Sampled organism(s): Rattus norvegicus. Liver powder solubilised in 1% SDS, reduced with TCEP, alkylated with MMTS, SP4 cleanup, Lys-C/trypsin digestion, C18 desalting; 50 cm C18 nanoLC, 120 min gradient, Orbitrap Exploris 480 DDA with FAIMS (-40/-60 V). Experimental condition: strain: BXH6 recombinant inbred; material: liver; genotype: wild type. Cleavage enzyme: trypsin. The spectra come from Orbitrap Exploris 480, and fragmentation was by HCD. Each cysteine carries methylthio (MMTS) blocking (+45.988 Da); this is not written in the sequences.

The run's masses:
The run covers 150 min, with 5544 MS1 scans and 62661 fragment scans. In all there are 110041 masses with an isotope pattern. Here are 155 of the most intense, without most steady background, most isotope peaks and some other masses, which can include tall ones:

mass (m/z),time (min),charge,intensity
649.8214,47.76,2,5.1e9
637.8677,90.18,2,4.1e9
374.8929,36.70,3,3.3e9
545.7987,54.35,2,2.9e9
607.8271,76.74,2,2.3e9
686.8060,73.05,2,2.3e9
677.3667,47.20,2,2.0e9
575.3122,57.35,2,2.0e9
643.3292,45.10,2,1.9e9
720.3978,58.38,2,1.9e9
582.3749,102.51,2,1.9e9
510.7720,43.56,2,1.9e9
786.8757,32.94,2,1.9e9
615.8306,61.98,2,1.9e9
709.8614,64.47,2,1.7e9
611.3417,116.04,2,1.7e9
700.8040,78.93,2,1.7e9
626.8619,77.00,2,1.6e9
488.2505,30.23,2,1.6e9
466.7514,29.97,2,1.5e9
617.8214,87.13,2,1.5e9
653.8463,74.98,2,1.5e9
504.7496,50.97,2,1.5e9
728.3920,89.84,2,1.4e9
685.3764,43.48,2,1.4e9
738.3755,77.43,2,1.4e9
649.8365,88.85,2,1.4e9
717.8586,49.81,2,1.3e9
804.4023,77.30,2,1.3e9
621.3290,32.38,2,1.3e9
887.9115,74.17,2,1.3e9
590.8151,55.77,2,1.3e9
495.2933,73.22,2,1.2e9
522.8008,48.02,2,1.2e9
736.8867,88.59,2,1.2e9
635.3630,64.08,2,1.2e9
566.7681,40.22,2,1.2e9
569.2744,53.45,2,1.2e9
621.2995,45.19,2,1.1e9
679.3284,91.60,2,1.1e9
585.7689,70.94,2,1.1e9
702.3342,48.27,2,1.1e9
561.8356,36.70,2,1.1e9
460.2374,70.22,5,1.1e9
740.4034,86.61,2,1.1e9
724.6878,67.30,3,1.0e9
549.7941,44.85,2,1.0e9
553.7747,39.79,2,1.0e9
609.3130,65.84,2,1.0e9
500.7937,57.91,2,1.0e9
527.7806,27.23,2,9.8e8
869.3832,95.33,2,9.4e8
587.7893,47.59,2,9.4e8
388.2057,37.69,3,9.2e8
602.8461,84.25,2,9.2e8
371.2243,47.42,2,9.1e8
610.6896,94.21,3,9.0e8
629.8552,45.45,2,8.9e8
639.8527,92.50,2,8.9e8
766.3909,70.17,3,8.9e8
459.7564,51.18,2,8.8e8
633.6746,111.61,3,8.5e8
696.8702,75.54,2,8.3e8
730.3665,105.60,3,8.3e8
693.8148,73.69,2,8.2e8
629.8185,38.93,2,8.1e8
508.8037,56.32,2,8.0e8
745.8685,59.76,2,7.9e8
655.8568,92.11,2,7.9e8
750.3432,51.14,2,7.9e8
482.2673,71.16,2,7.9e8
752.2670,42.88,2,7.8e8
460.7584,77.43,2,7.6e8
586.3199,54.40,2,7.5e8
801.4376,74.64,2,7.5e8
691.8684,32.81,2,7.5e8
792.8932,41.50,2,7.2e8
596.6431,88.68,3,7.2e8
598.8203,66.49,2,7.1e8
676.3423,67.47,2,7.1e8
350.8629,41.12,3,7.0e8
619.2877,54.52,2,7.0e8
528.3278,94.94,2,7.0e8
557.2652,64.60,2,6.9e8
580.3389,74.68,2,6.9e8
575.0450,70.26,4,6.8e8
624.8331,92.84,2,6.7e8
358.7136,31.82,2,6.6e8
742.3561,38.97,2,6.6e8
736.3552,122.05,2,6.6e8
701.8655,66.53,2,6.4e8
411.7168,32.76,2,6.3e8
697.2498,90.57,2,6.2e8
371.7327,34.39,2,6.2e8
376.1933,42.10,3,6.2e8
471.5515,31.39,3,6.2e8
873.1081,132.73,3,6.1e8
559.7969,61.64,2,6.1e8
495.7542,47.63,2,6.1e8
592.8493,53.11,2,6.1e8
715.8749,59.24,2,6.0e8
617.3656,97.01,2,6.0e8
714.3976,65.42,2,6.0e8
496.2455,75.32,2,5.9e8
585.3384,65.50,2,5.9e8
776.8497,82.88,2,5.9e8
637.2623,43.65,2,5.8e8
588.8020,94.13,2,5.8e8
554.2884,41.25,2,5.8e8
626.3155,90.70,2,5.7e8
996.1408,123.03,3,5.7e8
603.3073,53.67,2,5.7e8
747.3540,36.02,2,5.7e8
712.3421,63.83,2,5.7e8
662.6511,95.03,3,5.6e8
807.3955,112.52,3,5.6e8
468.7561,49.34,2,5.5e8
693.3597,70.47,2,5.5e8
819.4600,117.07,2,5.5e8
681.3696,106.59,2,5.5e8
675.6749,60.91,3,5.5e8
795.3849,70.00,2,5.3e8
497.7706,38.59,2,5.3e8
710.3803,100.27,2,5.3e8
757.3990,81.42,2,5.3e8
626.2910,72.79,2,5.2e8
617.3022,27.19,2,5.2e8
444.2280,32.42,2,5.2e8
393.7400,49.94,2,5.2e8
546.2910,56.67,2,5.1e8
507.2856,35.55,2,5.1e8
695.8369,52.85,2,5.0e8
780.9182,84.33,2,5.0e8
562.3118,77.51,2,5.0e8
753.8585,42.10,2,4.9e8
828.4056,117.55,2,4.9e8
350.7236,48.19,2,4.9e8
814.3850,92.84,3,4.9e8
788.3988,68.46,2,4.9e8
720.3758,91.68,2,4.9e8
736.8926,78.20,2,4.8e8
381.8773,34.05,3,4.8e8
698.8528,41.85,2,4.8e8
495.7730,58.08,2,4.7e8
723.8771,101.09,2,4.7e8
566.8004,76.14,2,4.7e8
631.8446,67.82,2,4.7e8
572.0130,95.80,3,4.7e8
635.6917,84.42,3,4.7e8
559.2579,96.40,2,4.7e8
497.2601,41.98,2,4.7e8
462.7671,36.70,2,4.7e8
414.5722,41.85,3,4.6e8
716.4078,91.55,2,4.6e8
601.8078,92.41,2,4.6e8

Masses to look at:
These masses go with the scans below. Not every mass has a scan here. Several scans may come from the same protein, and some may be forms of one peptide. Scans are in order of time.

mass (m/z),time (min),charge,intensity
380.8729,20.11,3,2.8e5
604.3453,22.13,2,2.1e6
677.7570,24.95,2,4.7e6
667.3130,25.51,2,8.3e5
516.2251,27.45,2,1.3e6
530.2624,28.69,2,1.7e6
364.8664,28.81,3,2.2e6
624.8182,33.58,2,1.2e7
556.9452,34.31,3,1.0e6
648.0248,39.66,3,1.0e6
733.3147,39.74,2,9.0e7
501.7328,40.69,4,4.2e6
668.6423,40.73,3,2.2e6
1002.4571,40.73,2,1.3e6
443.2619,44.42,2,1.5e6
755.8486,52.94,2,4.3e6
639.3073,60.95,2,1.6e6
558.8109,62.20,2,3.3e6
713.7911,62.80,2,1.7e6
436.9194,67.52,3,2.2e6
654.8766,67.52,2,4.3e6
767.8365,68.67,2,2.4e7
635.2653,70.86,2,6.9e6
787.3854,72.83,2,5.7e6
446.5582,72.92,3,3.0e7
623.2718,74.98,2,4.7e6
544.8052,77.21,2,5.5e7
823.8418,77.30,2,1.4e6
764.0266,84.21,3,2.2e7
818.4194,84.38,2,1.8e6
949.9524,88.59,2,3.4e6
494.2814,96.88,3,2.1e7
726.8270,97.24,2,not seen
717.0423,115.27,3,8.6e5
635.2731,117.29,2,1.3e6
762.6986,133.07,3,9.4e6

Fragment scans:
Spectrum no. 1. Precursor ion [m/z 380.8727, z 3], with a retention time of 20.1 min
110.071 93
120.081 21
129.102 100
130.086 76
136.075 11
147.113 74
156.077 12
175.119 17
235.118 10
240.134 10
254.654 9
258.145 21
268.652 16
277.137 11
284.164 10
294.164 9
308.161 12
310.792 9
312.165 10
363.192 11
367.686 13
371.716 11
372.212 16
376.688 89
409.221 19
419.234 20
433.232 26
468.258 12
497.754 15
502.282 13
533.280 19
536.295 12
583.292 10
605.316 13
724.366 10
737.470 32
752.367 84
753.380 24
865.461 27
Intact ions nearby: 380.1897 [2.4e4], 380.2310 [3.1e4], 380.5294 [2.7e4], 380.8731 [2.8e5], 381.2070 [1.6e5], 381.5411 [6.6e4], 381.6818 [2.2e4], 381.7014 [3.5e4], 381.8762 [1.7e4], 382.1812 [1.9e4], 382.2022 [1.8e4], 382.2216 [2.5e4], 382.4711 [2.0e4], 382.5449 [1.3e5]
Labelled peaks:
immonium H: 110.07
y1-H2O: 129.10
y1-NH3: 130.09
y1: 147.11
y2-H2O: 258.15
b4++: 268.65
b2-NH3: 277.14
b2: 294.16
b5++: 312.17
y6++: 367.69
y3-NH3: 372.21
b6++: 376.69
b7++: 433.23
b8++: 497.75
y8++: 502.28
b4: 536.30
y5: 605.32
b6: 752.37
b7: 865.46
Peptide call: HRIESELEK 0.99

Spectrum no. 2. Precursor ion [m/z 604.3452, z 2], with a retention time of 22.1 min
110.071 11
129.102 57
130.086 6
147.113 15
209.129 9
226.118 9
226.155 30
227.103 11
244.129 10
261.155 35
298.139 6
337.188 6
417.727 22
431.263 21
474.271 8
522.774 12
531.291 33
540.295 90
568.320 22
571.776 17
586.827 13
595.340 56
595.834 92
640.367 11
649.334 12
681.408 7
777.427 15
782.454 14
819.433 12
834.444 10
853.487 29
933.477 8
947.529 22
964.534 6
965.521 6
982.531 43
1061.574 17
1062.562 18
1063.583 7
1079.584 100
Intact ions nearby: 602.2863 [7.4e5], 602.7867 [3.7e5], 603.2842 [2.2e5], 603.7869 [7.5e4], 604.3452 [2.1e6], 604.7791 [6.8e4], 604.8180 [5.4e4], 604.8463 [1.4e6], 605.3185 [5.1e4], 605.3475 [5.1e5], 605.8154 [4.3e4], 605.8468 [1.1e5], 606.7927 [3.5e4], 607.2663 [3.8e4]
Labelled peaks:
immonium H: 110.07
y1-H2O: 129.10
y1-NH3: 130.09
y1: 147.11
b2-NH3: 209.13
b2: 226.16
int(PE): 227.10
y2-NH3: 244.13
y2: 261.16
int(PEA): 298.14
b3-H2O: 337.19
b8++: 417.73
y4: 431.26
b9++: 474.27
b10-NH3++: 522.77
b10++: 531.29
y10++: 540.30
y5: 568.32
prec-H2O++: 595.34
prec-NH3++: 595.83
b6: 640.37
int(PEATLH): 649.33
y6: 681.41
b7: 777.43
y7: 782.45
b8: 834.44
y8: 853.49
b9: 947.53
y9: 982.53
b10: 1061.57
y10-NH3: 1062.56
y10: 1079.58
Peptide call: KPEATLHGLNK 0.99

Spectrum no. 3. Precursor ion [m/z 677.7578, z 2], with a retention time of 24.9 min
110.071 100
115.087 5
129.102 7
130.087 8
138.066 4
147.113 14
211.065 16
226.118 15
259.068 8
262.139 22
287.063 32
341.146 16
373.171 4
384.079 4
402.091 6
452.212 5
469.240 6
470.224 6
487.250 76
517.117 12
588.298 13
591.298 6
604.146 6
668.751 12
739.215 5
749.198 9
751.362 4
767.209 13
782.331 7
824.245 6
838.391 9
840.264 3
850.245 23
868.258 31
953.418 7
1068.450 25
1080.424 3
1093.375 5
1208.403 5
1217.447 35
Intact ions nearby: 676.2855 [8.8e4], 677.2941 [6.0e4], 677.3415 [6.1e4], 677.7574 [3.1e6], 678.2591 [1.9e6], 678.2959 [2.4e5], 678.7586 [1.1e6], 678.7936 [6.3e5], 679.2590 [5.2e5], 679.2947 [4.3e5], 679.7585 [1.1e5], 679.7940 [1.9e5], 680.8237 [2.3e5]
Labelled peaks:
immonium H: 110.07
y1-H2O: 129.10
y1-NH3: 130.09
y1: 147.11
int(PQ): 226.12
a2: 259.07
y2: 262.14
b2: 287.06
int(PQD): 341.15
y3-NH3: 373.17
b3-H2O: 384.08
b3: 402.09
y4-H2O: 469.24
y4-NH3: 470.22
y4: 487.25
b4: 517.12
y5: 588.30
b5: 604.15
prec-H2O++: 668.75
a6: 739.22
b6-H2O: 749.20
y6: 751.36
b6: 767.21
y7: 838.39
a7: 840.26
b7-H2O: 850.25
b7: 868.26
y8: 953.42
y9: 1068.45
b9: 1093.38
b10: 1208.40
y10: 1217.45
Peptide call: HCDDSYTPQDK 0.99

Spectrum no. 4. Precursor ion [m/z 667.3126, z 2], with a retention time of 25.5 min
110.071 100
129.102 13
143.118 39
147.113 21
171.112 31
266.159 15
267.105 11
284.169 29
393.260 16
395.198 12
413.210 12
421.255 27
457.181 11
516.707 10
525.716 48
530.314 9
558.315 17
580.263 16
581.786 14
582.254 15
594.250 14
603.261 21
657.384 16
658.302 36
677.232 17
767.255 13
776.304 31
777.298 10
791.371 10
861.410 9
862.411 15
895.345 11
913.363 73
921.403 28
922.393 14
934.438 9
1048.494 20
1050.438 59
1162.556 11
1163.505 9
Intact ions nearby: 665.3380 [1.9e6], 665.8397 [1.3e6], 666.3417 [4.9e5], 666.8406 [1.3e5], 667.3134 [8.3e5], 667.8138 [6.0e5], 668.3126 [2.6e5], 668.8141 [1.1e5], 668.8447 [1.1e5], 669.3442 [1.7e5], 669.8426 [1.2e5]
Labelled peaks:
immonium H: 110.07
y1-H2O: 129.10
a2: 143.12
y1: 147.11
b2: 171.11
y2-H2O: 266.16
y2: 284.17
a4: 393.26
y3-H2O: 395.20
y3: 413.21
b4: 421.26
y7++: 457.18
y8-H2O++: 516.71
y8++: 525.72
a5: 530.31
b5: 558.32
y9++: 582.25
b10++: 594.25
b6: 657.38
prec-H2O++: 658.30
y5: 677.23
y6: 776.30
y7-H2O: 895.35
y7: 913.36
b8: 921.40
b9: 1050.44
y9: 1163.51
Peptide call: GIIHHVCDEHK 0.99

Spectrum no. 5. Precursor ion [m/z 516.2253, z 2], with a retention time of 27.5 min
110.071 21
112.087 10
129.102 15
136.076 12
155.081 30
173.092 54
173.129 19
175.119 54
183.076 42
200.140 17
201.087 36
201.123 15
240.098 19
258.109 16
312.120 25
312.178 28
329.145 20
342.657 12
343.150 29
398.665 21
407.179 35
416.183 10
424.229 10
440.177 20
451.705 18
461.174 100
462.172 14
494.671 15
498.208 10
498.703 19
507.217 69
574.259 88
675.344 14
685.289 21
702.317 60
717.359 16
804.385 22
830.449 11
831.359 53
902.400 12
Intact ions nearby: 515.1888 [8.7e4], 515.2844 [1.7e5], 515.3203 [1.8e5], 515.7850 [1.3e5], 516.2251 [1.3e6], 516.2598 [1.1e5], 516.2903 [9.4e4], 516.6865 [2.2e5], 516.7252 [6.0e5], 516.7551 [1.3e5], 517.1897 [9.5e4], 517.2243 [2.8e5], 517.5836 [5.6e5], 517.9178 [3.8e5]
Labelled peaks:
immonium H: 110.07
immonium R-NH3: 112.09
a2: 173.09
y1: 175.12
b2-H2O: 183.08
b2: 201.09
int(EQ-H2O): 240.10
int(EQ): 258.11
b3-H2O: 312.12
y2: 312.18
int(AEQ): 329.15
y5-NH3++: 343.15
y6-H2O++: 407.18
y6++: 416.18
b4-H2O: 440.18
y7++: 451.71
y3: 461.17
prec-H2O++: 507.22
y4: 574.26
y5-NH3: 685.29
y5: 702.32
y6: 831.36
y7: 902.40
Peptide call: EAEQLCHR 0.99

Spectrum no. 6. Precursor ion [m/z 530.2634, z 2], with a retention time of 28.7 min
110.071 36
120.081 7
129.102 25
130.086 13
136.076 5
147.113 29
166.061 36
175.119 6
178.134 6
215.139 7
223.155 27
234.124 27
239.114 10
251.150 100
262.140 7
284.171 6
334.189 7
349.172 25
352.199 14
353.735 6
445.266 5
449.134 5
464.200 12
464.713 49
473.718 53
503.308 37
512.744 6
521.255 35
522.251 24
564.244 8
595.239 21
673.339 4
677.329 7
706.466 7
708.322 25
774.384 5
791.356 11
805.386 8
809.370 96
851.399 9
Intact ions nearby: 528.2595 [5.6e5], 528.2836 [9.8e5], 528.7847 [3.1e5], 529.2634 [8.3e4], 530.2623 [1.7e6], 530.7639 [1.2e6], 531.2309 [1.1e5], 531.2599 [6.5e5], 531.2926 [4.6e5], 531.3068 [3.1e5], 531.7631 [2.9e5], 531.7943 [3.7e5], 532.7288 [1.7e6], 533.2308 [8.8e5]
Labelled peaks:
immonium H: 110.07
y1-H2O: 129.10
y1-NH3: 130.09
y1: 147.11
int(TI): 215.14
a2: 223.16
int(HT): 239.11
b2: 251.15
y2: 262.14
b3-H2O: 334.19
y3: 349.17
b3: 352.20
int(MDSD): 449.13
y4: 464.20
y8-H2O++: 464.71
y8++: 473.72
prec-H2O++: 521.26
y5: 595.24
y6: 708.32
y7-H2O: 791.36
y7: 809.37
Peptide call: LHTIMDSDK 0.99

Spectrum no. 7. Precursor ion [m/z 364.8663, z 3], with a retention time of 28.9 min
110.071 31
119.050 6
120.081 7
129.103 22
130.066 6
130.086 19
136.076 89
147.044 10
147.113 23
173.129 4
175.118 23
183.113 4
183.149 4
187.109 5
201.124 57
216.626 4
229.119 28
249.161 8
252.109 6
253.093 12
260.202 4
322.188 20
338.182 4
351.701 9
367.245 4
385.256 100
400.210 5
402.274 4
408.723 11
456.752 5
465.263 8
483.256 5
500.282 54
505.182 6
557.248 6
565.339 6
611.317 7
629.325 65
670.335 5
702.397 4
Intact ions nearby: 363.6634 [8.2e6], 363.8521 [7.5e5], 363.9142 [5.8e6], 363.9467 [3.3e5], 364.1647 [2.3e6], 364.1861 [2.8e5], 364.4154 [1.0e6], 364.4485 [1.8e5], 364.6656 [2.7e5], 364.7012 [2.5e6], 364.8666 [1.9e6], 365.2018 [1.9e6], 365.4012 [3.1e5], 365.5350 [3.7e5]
Labelled peaks:
immonium H: 110.07
y1-H2O: 129.10
y1-NH3: 130.09
immonium Y: 136.08
y1: 147.11
a2: 249.16
y2: 260.20
y6++: 351.70
y7-NH3++: 400.21
y4: 402.27
y7++: 408.72
y8-NH3++: 456.75
y8++: 465.26
y5: 565.34
y6: 702.40
Peptide call: YINHYAAIK 0.99

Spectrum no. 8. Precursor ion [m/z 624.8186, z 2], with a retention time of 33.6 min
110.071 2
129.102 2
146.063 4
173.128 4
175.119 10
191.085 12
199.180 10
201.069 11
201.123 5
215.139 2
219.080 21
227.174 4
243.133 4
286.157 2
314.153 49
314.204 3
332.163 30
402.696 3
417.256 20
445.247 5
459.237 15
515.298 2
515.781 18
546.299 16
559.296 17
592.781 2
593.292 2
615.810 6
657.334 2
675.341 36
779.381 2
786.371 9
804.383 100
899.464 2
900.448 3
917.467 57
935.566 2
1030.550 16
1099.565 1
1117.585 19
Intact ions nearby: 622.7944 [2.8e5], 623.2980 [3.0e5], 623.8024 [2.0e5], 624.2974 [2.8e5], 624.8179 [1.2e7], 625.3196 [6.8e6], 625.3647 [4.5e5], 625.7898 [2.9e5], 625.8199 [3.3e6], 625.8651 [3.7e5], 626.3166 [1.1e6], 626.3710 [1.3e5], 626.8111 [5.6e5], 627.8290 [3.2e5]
Labelled peaks:
int(SL-CO): 173.13
y1: 175.12
a2: 191.09
int(LI-CO): 199.18
b2-H2O: 201.07
int(SL): 201.12
int(IE-CO): 215.14
b2: 219.08
int(LI): 227.17
int(IE): 243.13
b3-H2O: 314.15
b3: 332.16
y7++: 402.70
y4: 417.26
b4: 445.25
y8++: 459.24
y9++: 515.78
y5: 546.30
y10++: 559.30
prec-H2O++: 615.81
y6-H2O: 657.33
y6: 675.34
y7-H2O: 786.37
y7: 804.38
y8-H2O: 899.46
y8-NH3: 900.45
y8: 917.47
y9: 1030.55
y10-H2O: 1099.57
y10: 1117.59
Peptide call: MSLIEEEGGKR 0.99

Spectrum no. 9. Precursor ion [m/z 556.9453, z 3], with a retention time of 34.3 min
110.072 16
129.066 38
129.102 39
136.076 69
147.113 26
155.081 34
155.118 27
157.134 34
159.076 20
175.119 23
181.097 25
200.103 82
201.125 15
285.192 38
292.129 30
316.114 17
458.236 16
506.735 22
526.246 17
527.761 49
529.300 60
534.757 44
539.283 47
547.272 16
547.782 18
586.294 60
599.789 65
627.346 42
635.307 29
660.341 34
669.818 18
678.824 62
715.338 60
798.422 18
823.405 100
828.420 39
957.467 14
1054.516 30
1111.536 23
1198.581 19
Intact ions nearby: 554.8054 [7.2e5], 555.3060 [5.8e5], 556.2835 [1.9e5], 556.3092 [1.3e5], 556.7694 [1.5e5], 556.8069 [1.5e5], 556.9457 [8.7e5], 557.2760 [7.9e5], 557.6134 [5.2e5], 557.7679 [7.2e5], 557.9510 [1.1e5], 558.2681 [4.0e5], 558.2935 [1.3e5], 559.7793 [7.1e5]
Labelled peaks:
immonium H: 110.07
b2: 129.07
y1-H2O: 129.10
y1: 147.11
int(GP): 155.08
int(SA): 159.08
b3: 200.10
int(IS): 201.13
y4: 458.24
y10++: 527.76
y11-H2O++: 547.27
y6: 586.29
y12++: 599.79
y13++: 635.31
y14-H2O++: 669.82
y14++: 678.82
y7: 715.34
y8: 828.42
y9: 957.47
y10: 1054.52
y11: 1111.54
Peptide call: AGAISASGPELEGASHSK 0.99

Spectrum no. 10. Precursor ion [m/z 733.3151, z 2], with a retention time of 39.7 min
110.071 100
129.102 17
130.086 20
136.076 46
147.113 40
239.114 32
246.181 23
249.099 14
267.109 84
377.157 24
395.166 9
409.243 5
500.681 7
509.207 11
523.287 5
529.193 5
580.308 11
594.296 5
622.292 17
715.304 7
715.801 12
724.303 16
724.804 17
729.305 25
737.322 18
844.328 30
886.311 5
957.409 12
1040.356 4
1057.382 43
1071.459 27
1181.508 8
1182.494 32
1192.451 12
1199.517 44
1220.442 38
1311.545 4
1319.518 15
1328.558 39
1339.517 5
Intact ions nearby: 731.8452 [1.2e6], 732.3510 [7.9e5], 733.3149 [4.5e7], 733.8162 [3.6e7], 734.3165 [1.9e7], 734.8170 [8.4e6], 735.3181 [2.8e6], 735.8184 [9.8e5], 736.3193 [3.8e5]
Labelled peaks:
immonium H: 110.07
y1-H2O: 129.10
y1-NH3: 130.09
immonium Y: 136.08
y1: 147.11
a2: 239.11
y2: 246.18
b2-H2O: 249.10
b2: 267.11
b3-H2O: 377.16
b3: 395.17
y3: 409.24
b9++: 500.68
b4: 509.21
y5: 523.29
b10++: 529.19
y6: 580.31
a5: 594.30
b5: 622.29
prec-H2O++: 724.30
prec-NH3++: 724.80
y7: 729.31
b6: 737.32
y8: 844.33
b7: 886.31
y9: 957.41
b10-NH3: 1040.36
b10: 1057.38
y10: 1071.46
y11-H2O: 1181.51
y11-NH3: 1182.49
a11: 1192.45
y11: 1199.52
b11: 1220.44
b12: 1319.52
y12: 1328.56
Peptide call: HEQNIDCGGGYVK 0.99

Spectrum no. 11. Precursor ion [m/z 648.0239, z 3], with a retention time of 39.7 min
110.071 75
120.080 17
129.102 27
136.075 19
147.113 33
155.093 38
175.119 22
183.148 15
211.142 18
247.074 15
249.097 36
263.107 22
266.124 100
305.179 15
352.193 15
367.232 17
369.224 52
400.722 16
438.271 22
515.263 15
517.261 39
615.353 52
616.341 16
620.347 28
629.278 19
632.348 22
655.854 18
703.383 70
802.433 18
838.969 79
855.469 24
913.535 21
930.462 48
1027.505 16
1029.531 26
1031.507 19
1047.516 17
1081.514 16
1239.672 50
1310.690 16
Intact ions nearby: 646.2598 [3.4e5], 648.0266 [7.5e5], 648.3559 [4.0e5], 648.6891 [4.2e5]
Labelled peaks:
immonium H: 110.07
y1-H2O: 129.10
y1: 147.11
int(PL-CO): 183.15
int(PL): 211.14
b2-NH3: 249.10
b2: 266.12
y3: 305.18
b7++: 352.19
int(PLGV): 367.23
b8++: 400.72
int(PLGVA): 438.27
y10++: 515.26
y5: 517.26
y12++: 620.35
b6: 632.35
y13++: 655.85
b7: 703.38
y17++: 838.97
b9: 913.54
y9: 930.46
y10: 1029.53
y12: 1239.67
y13: 1310.69
Peptide call: HQPLGVAPLVGNNKPDASK 0.99

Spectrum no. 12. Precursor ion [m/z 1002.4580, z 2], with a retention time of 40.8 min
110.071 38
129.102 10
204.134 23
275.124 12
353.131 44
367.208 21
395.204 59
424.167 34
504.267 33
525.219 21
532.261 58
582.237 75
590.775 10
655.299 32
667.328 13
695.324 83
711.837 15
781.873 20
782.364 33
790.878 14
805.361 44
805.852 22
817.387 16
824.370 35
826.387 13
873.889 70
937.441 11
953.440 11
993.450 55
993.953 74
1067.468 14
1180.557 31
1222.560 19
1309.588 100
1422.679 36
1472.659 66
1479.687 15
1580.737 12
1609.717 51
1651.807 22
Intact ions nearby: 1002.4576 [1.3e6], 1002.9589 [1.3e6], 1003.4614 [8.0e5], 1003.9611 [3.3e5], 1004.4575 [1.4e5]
Labelled peaks:
immonium H: 110.07
y1-H2O: 129.10
y2: 204.13
int(HH): 275.12
y3: 353.13
a4: 367.21
b4: 395.20
y4: 424.17
a5: 504.27
y5: 525.22
b5: 532.26
y6: 582.24
b11++: 590.78
b12++: 655.30
a6: 667.33
b6: 695.32
b13++: 711.84
b15-H2O++: 781.87
b7: 782.36
b15++: 790.88
y15++: 805.36
b16-H2O++: 817.39
y8: 824.37
b16++: 826.39
y16++: 873.89
y9: 937.44
b9: 953.44
prec-H2O++: 993.45
prec-NH3++: 993.95
b10: 1067.47
b11: 1180.56
y12: 1222.56
b12: 1309.59
b13: 1422.68
y14: 1472.66
b14: 1479.69
b15: 1580.74
y15: 1609.72
b16: 1651.81
Peptide call: TGVHHYSGNNIELGTACGK 0.99

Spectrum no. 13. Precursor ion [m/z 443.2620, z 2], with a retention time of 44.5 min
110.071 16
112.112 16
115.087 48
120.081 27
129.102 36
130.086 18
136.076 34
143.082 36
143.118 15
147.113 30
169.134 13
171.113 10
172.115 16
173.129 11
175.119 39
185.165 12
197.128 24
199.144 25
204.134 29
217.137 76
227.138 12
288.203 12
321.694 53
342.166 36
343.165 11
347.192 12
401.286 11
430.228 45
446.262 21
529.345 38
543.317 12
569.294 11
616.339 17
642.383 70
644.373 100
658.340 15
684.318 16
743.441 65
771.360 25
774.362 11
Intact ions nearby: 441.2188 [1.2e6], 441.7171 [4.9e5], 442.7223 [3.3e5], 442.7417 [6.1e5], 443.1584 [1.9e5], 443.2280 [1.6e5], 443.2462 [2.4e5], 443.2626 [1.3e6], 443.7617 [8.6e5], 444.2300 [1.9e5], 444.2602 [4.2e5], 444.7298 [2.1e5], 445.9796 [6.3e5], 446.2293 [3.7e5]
Labelled peaks:
a2: 115.09
b2: 143.08
y1: 175.12
y2: 288.20
y3: 401.29
y4: 529.35
y5: 644.37
y6: 743.44
Peptide call: AAVDQIIR 0.99

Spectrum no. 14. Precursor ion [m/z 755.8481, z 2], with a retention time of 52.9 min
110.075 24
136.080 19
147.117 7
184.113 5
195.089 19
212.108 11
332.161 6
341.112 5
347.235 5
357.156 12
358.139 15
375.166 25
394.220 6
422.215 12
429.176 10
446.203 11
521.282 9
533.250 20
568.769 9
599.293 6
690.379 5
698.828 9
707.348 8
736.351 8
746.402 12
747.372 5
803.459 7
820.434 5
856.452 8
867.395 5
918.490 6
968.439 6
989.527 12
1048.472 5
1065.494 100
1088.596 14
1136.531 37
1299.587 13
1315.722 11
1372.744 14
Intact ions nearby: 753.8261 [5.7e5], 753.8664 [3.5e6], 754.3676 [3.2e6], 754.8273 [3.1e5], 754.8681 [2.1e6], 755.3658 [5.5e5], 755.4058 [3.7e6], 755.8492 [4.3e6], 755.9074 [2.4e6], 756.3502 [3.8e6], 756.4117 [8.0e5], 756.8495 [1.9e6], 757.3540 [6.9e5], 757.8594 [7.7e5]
Labelled peaks:
int(PYA): 332.16
b3-H2O: 357.16
b3-NH3: 358.14
b3: 375.17
b4-NH3: 429.18
b4: 446.20
y8++: 533.25
y9++: 568.77
y4: 599.29
y11++: 698.83
y5: 736.35
y6: 867.40
y7: 968.44
y8-NH3: 1048.47
y8: 1065.49
y9: 1136.53
y10: 1299.59
Peptide call: NPYAPTMHFNYR 0.99
Apparently also in the isolation window: HGGGIVADLSQQSLK (2+, m/z 755.41): b2 195.09, b5 422.22, b6 521.28, y6 690.38, b8 707.35, y7 803.46, b9 820.43, y8 918.49, y9 989.53, y10 1088.60, y13 1315.72, y14 1372.74

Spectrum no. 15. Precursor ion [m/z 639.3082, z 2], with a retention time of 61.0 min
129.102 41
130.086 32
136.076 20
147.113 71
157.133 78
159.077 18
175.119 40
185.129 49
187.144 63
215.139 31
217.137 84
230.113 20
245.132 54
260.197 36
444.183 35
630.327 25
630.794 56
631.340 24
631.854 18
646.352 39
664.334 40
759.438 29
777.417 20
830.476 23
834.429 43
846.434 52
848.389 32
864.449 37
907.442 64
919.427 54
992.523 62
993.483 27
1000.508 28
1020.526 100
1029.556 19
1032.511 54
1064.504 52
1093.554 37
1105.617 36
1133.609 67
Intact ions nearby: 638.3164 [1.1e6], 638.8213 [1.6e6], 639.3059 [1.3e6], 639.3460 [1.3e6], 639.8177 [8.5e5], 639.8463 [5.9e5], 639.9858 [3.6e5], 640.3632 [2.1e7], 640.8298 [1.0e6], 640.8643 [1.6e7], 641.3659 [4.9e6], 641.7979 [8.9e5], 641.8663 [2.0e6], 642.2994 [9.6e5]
Labelled peaks:
y1: 175.12
b4: 444.18
y5-H2O: 630.33
prec-NH3++: 630.79
y6: 834.43
y8: 1064.50
Peptide call: RGDDWTQMLR 0.90

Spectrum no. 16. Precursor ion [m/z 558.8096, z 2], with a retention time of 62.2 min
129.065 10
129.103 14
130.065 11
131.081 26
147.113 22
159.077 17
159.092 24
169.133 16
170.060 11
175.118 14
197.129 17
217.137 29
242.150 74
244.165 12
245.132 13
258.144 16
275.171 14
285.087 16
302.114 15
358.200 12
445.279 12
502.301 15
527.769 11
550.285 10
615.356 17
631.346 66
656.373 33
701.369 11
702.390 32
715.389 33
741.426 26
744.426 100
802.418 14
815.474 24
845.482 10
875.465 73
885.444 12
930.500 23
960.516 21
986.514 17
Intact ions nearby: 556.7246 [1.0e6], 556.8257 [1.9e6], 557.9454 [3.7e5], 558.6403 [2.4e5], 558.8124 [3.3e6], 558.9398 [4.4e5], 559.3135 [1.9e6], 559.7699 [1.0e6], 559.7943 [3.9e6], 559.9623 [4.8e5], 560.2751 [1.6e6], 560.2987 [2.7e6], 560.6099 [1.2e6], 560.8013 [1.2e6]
Labelled peaks:
b2: 129.07
y1-H2O: 129.10
y1: 147.11
int(LM-CO): 217.14
b3: 242.15
int(LM): 245.13
y2-NH3: 258.14
y2: 275.17
y4: 502.30
y5: 631.35
y6: 744.43
y7: 875.47
Peptide call: GALMLENLQK 0.99

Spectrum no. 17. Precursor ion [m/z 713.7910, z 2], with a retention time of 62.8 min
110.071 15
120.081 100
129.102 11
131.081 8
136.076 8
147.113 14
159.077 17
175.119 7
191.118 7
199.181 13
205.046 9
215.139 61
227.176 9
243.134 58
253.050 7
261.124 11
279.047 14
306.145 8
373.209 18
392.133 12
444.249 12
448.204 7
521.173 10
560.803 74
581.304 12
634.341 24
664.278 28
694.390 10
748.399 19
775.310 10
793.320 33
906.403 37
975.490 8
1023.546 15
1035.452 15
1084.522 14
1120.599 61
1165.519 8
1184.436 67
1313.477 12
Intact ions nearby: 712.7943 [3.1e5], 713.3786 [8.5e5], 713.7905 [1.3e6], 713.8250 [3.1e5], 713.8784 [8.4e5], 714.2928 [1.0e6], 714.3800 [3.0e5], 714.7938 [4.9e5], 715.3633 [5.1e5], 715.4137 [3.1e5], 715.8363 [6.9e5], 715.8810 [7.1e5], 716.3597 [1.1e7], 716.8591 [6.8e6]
Labelled peaks:
y1-H2O: 129.10
y1: 147.11
a2: 215.14
b2: 243.13
int(EC): 279.05
b3: 392.13
y4: 448.20
b4: 521.17
y6: 664.28
y7-H2O: 775.31
y7: 793.32
y8: 906.40
y9: 1035.45
y10: 1184.44
y11: 1313.48
Peptide call: LECELESEDADK 0.99

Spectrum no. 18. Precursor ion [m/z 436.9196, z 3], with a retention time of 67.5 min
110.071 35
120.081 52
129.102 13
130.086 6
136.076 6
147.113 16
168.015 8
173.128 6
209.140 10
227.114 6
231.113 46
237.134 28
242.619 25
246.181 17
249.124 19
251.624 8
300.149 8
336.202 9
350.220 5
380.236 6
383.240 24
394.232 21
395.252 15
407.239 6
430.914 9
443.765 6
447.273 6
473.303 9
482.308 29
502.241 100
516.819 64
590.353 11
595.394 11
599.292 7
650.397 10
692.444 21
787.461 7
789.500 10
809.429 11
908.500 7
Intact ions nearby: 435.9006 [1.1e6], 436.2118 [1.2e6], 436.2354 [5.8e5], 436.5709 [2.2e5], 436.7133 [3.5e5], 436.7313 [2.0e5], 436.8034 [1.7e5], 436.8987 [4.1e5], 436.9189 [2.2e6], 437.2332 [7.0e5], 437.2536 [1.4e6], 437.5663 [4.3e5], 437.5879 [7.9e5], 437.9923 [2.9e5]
Labelled peaks:
immonium H: 110.07
immonium F: 120.08
y1-H2O: 129.10
y1-NH3: 130.09
y1: 147.11
int(VH-CO): 209.14
int(VH): 237.13
y2: 246.18
a2: 249.12
b4-H2O++: 251.62
b5-H2O++: 300.15
int(VHV): 336.20
int(LVH): 350.22
y3: 383.24
y7++: 395.25
prec-H2O+++: 430.91
int(PLVH): 447.27
y8++: 473.30
y4: 482.31
b4-H2O: 502.24
y9++: 516.82
y10++: 590.35
y5: 595.39
b5-H2O: 599.29
y6: 692.44
y7: 789.50
b7-H2O: 809.43
b8-H2O: 908.50
Peptide call: EFSRPPLVHVK 0.99

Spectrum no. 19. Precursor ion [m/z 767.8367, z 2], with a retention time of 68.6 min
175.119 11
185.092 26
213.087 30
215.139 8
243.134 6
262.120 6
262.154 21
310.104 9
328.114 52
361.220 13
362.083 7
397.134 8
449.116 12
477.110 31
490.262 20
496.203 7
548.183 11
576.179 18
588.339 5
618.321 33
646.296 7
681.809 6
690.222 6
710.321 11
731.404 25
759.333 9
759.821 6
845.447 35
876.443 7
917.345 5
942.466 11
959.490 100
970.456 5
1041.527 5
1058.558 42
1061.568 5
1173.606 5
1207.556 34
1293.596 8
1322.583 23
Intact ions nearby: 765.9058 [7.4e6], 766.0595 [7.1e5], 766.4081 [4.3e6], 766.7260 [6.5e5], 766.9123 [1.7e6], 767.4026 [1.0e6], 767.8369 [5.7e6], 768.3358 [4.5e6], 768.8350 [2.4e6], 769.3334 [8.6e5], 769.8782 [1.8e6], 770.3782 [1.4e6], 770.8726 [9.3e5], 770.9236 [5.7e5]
Labelled peaks:
y1: 175.12
a2: 185.09
b2: 213.09
y2: 262.15
b3-H2O: 310.10
b3: 328.11
y3: 361.22
int(PDC): 362.08
a4: 449.12
b4: 477.11
y4: 490.26
a5: 548.18
b5: 576.18
y5: 618.32
b6: 690.22
y12++: 710.32
y6: 731.40
y7: 845.45
b8: 917.35
y8-NH3: 942.47
y8: 959.49
y9-NH3: 1041.53
y9: 1058.56
y10: 1207.56
y11: 1322.58
Peptide call: DPDCVNNLQEVSR 0.99

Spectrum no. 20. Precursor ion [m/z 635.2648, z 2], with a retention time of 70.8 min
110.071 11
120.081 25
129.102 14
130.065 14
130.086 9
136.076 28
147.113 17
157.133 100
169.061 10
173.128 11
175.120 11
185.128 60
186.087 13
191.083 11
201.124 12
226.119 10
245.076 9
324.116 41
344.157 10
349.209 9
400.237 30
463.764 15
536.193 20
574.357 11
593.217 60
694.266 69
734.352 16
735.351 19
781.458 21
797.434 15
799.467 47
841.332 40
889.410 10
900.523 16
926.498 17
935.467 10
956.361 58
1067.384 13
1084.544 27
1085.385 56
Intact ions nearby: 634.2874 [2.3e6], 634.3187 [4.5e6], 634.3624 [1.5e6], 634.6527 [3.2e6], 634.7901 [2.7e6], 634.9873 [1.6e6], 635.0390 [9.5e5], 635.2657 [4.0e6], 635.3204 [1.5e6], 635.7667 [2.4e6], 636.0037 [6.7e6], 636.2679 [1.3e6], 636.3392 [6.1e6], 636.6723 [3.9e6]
Labelled peaks:
immonium F: 120.08
a2: 157.13
y1: 175.12
b2: 185.13
int(ED): 245.08
y2: 324.12
y4: 536.19
y5: 593.22
y6: 694.27
y7: 841.33
y8: 956.36
y9-H2O: 1067.38
Peptide call: ALEDFTGPDCR 0.99

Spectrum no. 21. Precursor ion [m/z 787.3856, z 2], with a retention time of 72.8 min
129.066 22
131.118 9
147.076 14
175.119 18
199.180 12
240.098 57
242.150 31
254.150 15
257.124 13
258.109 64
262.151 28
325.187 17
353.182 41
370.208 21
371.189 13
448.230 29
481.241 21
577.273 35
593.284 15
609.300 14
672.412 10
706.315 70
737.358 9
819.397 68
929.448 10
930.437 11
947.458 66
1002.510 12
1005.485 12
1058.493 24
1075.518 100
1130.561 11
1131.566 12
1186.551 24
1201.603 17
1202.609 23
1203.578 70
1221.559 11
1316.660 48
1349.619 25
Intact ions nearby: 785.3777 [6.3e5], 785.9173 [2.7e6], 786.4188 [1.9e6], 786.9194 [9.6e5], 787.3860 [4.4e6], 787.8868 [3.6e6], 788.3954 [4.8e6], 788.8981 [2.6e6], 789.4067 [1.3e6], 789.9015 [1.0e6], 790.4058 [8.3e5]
Labelled peaks:
y1: 175.12
b2-H2O: 240.10
int(QL): 242.15
int(QQ): 257.12
b2: 258.11
y2: 262.15
b3-H2O: 353.18
int(QLQ): 370.21
b3: 371.19
y3: 448.23
b4-H2O: 481.24
y4: 577.27
y9-H2O++: 593.28
b5-H2O: 609.30
y5: 706.32
b6-H2O: 737.36
y6: 819.40
y7-H2O: 929.45
y7-NH3: 930.44
y7: 947.46
y8-NH3: 1058.49
y8: 1075.52
y9-NH3: 1186.55
y9: 1203.58
y10: 1316.66
Peptide call: EQLQQQIEEWSR 0.99

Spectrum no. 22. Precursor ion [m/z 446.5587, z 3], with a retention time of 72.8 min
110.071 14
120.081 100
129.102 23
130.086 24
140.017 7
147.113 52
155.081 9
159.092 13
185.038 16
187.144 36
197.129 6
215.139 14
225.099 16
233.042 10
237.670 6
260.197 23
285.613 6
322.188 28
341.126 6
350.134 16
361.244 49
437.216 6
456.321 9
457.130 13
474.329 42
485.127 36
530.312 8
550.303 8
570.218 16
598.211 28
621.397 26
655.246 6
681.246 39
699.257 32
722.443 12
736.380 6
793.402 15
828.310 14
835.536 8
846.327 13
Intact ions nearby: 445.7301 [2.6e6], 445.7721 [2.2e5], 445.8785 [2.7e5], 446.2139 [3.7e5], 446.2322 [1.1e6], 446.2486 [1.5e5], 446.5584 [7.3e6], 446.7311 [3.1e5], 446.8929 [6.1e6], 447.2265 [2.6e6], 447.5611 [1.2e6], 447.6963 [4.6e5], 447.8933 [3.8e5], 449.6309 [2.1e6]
Labelled peaks:
immonium H: 110.07
immonium F: 120.08
y1-H2O: 129.10
y1-NH3: 130.09
y1: 147.11
int(IT-CO): 187.14
int(IT-H2O): 197.13
int(IT): 215.14
int(SH): 225.10
y4++: 237.67
y2: 260.20
b6-H2O++: 350.13
y3: 361.24
y4-H2O: 456.32
y4: 474.33
b4-H2O: 485.13
y9++: 530.31
b5-H2O: 598.21
y5: 621.40
b6-H2O: 699.26
y6: 722.44
y7: 835.54
b7-H2O: 846.33
Peptide call: ECSHITFLTIK 0.99

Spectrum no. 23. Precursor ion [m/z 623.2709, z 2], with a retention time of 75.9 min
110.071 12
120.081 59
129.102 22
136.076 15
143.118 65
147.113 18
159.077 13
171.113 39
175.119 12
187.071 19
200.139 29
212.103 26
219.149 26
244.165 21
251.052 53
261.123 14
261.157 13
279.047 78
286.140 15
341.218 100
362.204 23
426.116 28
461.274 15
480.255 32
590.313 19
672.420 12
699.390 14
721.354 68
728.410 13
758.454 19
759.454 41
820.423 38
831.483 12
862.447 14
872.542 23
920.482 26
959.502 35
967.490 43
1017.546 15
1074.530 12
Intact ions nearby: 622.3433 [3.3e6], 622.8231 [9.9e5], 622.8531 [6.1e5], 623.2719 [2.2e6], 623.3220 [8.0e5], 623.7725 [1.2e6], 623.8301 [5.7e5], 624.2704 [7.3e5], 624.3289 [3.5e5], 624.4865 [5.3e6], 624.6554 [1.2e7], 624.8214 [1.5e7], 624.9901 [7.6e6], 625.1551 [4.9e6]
Labelled peaks:
immonium F: 120.08
y1-H2O: 129.10
y1: 147.11
a2: 251.05
y2: 261.16
b2: 279.05
y3: 362.20
b3: 426.12
y4: 461.27
y5: 590.31
y6: 721.35
y7: 820.42
y8: 967.49
Peptide call: CEFVMEVTNK 0.99
Apparently also in the isolation window: GLDPYNMLPPK (2+, m/z 622.82): b2 171.11, y2 244.17, b3 286.14, y3 341.22, y6 699.39, y7 862.45, y8 959.50, y9 1074.53

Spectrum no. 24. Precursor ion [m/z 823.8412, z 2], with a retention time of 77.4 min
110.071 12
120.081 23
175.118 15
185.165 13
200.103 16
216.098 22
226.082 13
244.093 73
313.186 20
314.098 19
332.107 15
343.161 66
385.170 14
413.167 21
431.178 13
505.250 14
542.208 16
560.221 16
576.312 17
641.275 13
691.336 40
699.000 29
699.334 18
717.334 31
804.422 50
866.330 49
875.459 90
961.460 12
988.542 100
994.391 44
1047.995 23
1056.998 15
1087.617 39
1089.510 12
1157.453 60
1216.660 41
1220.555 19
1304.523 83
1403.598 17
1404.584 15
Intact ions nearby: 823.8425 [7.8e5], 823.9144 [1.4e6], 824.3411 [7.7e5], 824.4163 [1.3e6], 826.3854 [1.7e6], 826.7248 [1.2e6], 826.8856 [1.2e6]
Labelled peaks:
immonium F: 120.08
y1: 175.12
a2: 216.10
b2-H2O: 226.08
b2: 244.09
b3: 343.16
y4: 505.25
y6: 717.33
y7: 866.33
y8: 994.39
y9: 1157.45
y10: 1304.52
y11: 1403.60
Peptide call: NEVFYQCPDQMAR 0.99
Apparently also in the isolation window: EDSVEVLAIDNTSVR (2+, m/z 823.91): b3 332.11, b4 431.18, b5 560.22, y5 576.31, y6 691.34, y7 804.42, y8 875.46, y9 988.54, y10 1087.62, y11 1216.66

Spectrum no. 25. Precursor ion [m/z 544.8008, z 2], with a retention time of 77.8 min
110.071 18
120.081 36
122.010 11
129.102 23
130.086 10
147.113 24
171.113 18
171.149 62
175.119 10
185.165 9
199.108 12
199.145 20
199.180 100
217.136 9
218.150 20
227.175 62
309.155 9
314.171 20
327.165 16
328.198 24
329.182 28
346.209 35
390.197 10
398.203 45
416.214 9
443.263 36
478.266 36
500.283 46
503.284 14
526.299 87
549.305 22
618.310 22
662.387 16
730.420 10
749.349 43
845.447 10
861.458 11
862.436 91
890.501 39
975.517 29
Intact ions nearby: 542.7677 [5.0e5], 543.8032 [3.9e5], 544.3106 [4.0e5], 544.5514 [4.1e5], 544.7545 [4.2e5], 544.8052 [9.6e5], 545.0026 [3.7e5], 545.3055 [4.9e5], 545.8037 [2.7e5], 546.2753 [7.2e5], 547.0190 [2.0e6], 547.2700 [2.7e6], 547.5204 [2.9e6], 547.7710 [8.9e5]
Labelled peaks:
y1-H2O: 129.10
y1-NH3: 130.09
y1: 147.11
a2: 199.18
b2: 227.18
y3: 390.20
y4: 503.28
y5: 618.31
y6: 749.35
y7: 862.44
y8: 975.52
Peptide call: ILLMDLNEK 0.90

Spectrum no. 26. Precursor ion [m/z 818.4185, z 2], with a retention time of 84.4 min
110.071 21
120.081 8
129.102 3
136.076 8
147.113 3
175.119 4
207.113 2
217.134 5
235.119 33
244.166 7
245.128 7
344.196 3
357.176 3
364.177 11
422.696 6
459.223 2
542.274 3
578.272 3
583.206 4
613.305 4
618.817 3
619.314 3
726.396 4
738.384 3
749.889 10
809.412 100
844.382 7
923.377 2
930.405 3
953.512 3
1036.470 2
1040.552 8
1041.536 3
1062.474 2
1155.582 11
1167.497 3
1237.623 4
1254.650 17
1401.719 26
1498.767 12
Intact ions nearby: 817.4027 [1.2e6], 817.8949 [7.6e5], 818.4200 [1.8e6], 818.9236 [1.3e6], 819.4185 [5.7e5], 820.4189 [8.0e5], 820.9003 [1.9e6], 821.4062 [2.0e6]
Labelled peaks:
immonium H: 110.07
immonium F: 120.08
immonium Y: 136.08
y1: 175.12
int(PF-CO): 217.13
b2: 235.12
int(PF): 245.13
int(PFV): 344.20
b3-H2O: 364.18
int(PFVD): 459.22
b5-H2O: 578.27
y4: 613.31
y10-NH3++: 619.31
y5: 726.40
y12++: 749.89
prec-H2O++: 809.41
y8: 1040.55
y9: 1155.58
y10-NH3: 1237.62
y10: 1254.65
y11: 1401.72
y12: 1498.77
Peptide call: HPFVDSNLLYQFR 0.99

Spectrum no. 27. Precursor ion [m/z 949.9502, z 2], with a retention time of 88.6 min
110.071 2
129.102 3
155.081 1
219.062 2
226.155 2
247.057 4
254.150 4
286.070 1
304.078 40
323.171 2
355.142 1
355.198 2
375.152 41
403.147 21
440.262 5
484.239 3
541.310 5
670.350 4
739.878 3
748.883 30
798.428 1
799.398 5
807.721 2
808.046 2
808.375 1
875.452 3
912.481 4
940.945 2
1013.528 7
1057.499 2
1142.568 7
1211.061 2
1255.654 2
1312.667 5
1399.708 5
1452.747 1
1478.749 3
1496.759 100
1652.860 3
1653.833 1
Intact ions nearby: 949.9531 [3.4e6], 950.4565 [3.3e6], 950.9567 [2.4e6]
Labelled peaks:
int(PG): 155.08
a2: 219.06
b2: 247.06
int(PGV): 254.15
b3-H2O: 286.07
b3: 304.08
int(PSGL): 355.20
a4: 375.15
b4: 403.15
y4: 440.26
int(PSGLE): 484.24
y5: 541.31
y6: 670.35
y14-H2O++: 739.88
y14++: 748.88
y7: 799.40
y17++: 875.45
y8: 912.48
prec-H2O++: 940.95
y9: 1013.53
y10: 1142.57
y11: 1255.65
y12: 1312.67
y13: 1399.71
y14-H2O: 1478.75
y14: 1496.76
y16: 1652.86
Peptide call: CPGVPSGLETLEETPAPR 0.99

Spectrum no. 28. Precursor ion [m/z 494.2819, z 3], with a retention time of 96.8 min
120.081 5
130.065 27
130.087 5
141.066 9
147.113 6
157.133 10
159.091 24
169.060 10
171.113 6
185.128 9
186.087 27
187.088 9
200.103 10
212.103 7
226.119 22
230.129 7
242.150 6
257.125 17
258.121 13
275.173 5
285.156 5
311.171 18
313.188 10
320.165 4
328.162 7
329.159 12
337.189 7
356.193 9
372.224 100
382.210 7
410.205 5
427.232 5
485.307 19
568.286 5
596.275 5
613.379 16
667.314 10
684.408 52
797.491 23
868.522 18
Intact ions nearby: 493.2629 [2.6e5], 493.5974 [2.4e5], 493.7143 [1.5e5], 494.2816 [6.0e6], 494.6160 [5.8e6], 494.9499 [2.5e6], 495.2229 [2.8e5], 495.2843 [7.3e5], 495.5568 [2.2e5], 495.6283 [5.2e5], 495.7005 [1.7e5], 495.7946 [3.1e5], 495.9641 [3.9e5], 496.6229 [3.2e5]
Labelled peaks:
y1-NH3: 130.09
y1: 147.11
int(AL-CO): 157.13
immonium W: 159.09
b2-NH3: 169.06
int(AV): 171.11
int(AL): 185.13
b2: 186.09
int(AQ): 200.10
int(PQ): 226.12
int(QI): 242.15
b3: 257.13
y2: 275.17
int(NAV): 285.16
int(LAQ): 313.19
int(AWA): 329.16
b4: 356.19
y3: 372.22
b5-NH3: 410.21
b5: 427.23
y4: 485.31
b6-NH3: 596.28
y5: 613.38
b7-NH3: 667.31
y6: 684.41
y7: 797.49
y8: 868.52
Peptide call: ANAVAWALAQIPQK 0.99

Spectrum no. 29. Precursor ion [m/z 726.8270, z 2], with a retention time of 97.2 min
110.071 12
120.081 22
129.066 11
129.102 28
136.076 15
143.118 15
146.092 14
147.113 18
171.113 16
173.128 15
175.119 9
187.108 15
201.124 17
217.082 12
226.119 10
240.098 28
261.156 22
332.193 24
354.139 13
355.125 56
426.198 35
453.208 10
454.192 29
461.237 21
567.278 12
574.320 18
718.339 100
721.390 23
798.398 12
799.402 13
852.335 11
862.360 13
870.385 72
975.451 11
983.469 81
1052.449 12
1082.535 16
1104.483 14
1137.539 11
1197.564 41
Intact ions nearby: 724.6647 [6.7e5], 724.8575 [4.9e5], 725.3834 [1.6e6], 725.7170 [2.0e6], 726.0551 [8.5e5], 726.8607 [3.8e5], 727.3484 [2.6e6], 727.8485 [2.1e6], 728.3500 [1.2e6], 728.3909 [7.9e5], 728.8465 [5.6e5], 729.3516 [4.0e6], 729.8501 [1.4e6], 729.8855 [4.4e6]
Labelled peaks:
a2: 173.13
y1: 175.12
b2: 201.12
y7: 852.34
y9: 1052.45
Peptide call: SLAESIDDALNCR 0.90

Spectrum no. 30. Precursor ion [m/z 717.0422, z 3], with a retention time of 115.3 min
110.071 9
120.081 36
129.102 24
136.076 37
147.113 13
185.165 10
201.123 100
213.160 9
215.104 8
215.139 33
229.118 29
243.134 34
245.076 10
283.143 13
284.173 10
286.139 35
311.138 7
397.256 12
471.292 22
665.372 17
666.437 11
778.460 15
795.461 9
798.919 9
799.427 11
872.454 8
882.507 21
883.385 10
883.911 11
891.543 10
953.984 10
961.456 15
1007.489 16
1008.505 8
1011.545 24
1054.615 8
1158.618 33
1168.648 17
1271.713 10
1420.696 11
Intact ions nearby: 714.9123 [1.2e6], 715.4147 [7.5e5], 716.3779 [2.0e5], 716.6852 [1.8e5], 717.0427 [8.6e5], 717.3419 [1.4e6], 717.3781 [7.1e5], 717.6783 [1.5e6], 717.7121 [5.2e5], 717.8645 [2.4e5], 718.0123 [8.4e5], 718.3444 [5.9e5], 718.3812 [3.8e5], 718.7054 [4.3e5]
Labelled peaks:
immonium H: 110.07
immonium F: 120.08
y1-H2O: 129.10
immonium Y: 136.08
y1: 147.11
a2: 215.14
b2: 243.13
y4: 471.29
y6: 665.37
y7: 778.46
y14++: 798.92
y14++ M+1: 799.43
y15++: 872.45
y8: 891.54
y16++: 953.98
y9: 1054.62
y10: 1168.65
Peptide call: LEYFEEAVNYLLGHPQVK 0.99

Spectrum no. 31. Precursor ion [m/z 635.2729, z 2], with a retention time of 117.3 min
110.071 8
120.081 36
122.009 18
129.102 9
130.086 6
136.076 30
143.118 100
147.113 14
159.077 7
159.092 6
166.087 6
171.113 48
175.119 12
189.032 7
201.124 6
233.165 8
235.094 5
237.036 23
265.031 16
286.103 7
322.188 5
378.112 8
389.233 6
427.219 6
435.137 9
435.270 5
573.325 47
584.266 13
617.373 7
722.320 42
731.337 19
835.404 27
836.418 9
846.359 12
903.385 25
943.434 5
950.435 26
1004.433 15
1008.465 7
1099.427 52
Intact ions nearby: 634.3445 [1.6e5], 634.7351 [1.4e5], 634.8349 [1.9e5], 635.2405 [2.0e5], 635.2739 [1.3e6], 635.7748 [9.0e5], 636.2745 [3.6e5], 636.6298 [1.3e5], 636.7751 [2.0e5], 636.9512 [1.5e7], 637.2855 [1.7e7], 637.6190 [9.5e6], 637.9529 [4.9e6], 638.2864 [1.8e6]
Labelled peaks:
y1-H2O: 129.10
y1-NH3: 130.09
a2: 143.12
y1: 147.11
b2: 171.11
int(SL): 201.12
int(CD-CO): 237.04
int(CD): 265.03
int(LCD): 378.11
int(PSLE): 427.22
b4: 435.14
y5: 573.33
y6: 722.32
y7: 835.40
y8: 950.44
y9: 1099.43
Peptide call: GLCDLCPSLEK 0.99

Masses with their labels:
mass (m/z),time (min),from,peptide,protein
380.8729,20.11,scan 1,HRIESELEK,Iqsec1
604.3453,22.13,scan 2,KPEATLHGLNK,Abcc2
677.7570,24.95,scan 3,HCDDSYTPQDK,Cpox
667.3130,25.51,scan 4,GIIHHVCDEHK,Deptor
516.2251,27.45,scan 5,EAEQLCHR,Deptor
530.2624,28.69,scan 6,LHTIMDSDK,Abcc2
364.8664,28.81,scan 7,YINHYAAIK,Fbxo3
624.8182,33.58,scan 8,MSLIEEEGGKR,Pygl
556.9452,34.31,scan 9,AGAISASGPELEGASHSK,Ahnak
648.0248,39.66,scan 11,HQPLGVAPLVGNNKPDASK,Mia3
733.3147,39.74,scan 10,HEQNIDCGGGYVK,Calr
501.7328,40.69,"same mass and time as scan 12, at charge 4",TGVHHYSGNNIELGTACGK,Rpl30
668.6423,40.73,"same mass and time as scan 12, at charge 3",TGVHHYSGNNIELGTACGK,Rpl30
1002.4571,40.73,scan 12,TGVHHYSGNNIELGTACGK,Rpl30
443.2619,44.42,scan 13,AAVDQIIR,Coq7
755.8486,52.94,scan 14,NPYAPTMHFNYR,Cpox
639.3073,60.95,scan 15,RGDDWTQMLR,Thnsl2
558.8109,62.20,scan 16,GALMLENLQK,Acin1
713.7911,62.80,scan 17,LECELESEDADK,Mia3
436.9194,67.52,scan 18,EFSRPPLVHVK,Sult1a1
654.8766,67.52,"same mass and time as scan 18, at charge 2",EFSRPPLVHVK,Sult1a1
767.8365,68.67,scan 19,DPDCVNNLQEVSR,Ctsa
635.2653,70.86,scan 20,ALEDFTGPDCR,Mia3
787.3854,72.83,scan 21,EQLQQQIEEWSR,Mia3
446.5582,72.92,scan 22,ECSHITFLTIK,Ctsa
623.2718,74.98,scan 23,CEFVMEVTNK,Ugp2
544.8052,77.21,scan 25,ILLMDLNEK,Pon1
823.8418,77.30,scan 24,NEVFYQCPDQMAR,Fbxo3
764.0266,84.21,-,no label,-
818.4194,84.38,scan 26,HPFVDSNLLYQFR,Deptor
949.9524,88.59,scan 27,CPGVPSGLETLEETPAPR,Sult1a1
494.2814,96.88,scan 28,ANAVAWALAQIPQK,UDP-glucuronosyltransferase (A6JCQ0)
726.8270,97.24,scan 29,SLAESIDDALNCR,Iqsec1
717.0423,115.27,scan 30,LEYFEEAVNYLLGHPQVK,a variant or close relative of Acot2
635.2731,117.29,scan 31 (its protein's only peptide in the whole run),GLCDLCPSLEK,Wdr45 (rests on one peptide)
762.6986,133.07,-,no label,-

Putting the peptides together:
- Scans 1 and 29: 2 peptides of IQ motif and SEC7 domain-containing protein 1 (Iqsec1, A0A0G2JUG7). These scans cover residues 248-260 and 869-877 of its 962 residues.
- Scans 2 and 6: 2 peptides of ATP-binding cassette sub-family C member 2 (Abcc2, Q63120). These scans cover residues 266-276 and 1491-1499 of its 1541 residues.
- Scans 3 and 14: 2 peptides of Oxygen-dependent coproporphyrinogen-III oxidase, mitochondrial (Cpox, Q3B7D0). These scans cover residues 240-251 and 361-371 of its 443 residues.
- Scans 4, 5 and 26: 3 peptides of DEP domain containing MTOR-interacting protein (Deptor, A0A8I6AIZ7). These scans cover residues 96-106, 185-192 and 206-218 of its 409 residues.
- Scans 7 and 24: 2 peptides of F-box only protein 3 (Fbxo3, D4ABP9). These scans cover residues 89-97 and 219-231 of its 480 residues.
- Scans 11, 17, 20 and 21: 4 peptides of MIA SH3 domain ER export factor 3 (Mia3, A0ABK0LMS4). These scans cover residues 52-62, 561-579, 1427-1438 and 1481-1492 of its 1968 residues.
- Scans 18 and 27: 2 peptides of Sulfotransferase 1A1 (Sult1a1, P17988). These scans cover residues 2-12 and 82-99 of its 291 residues.
- Scans 19 and 22: 2 peptides of Carboxypeptidase (Ctsa, A6JXC2). These scans cover residues 266-278 and 456-466 of its 493 residues.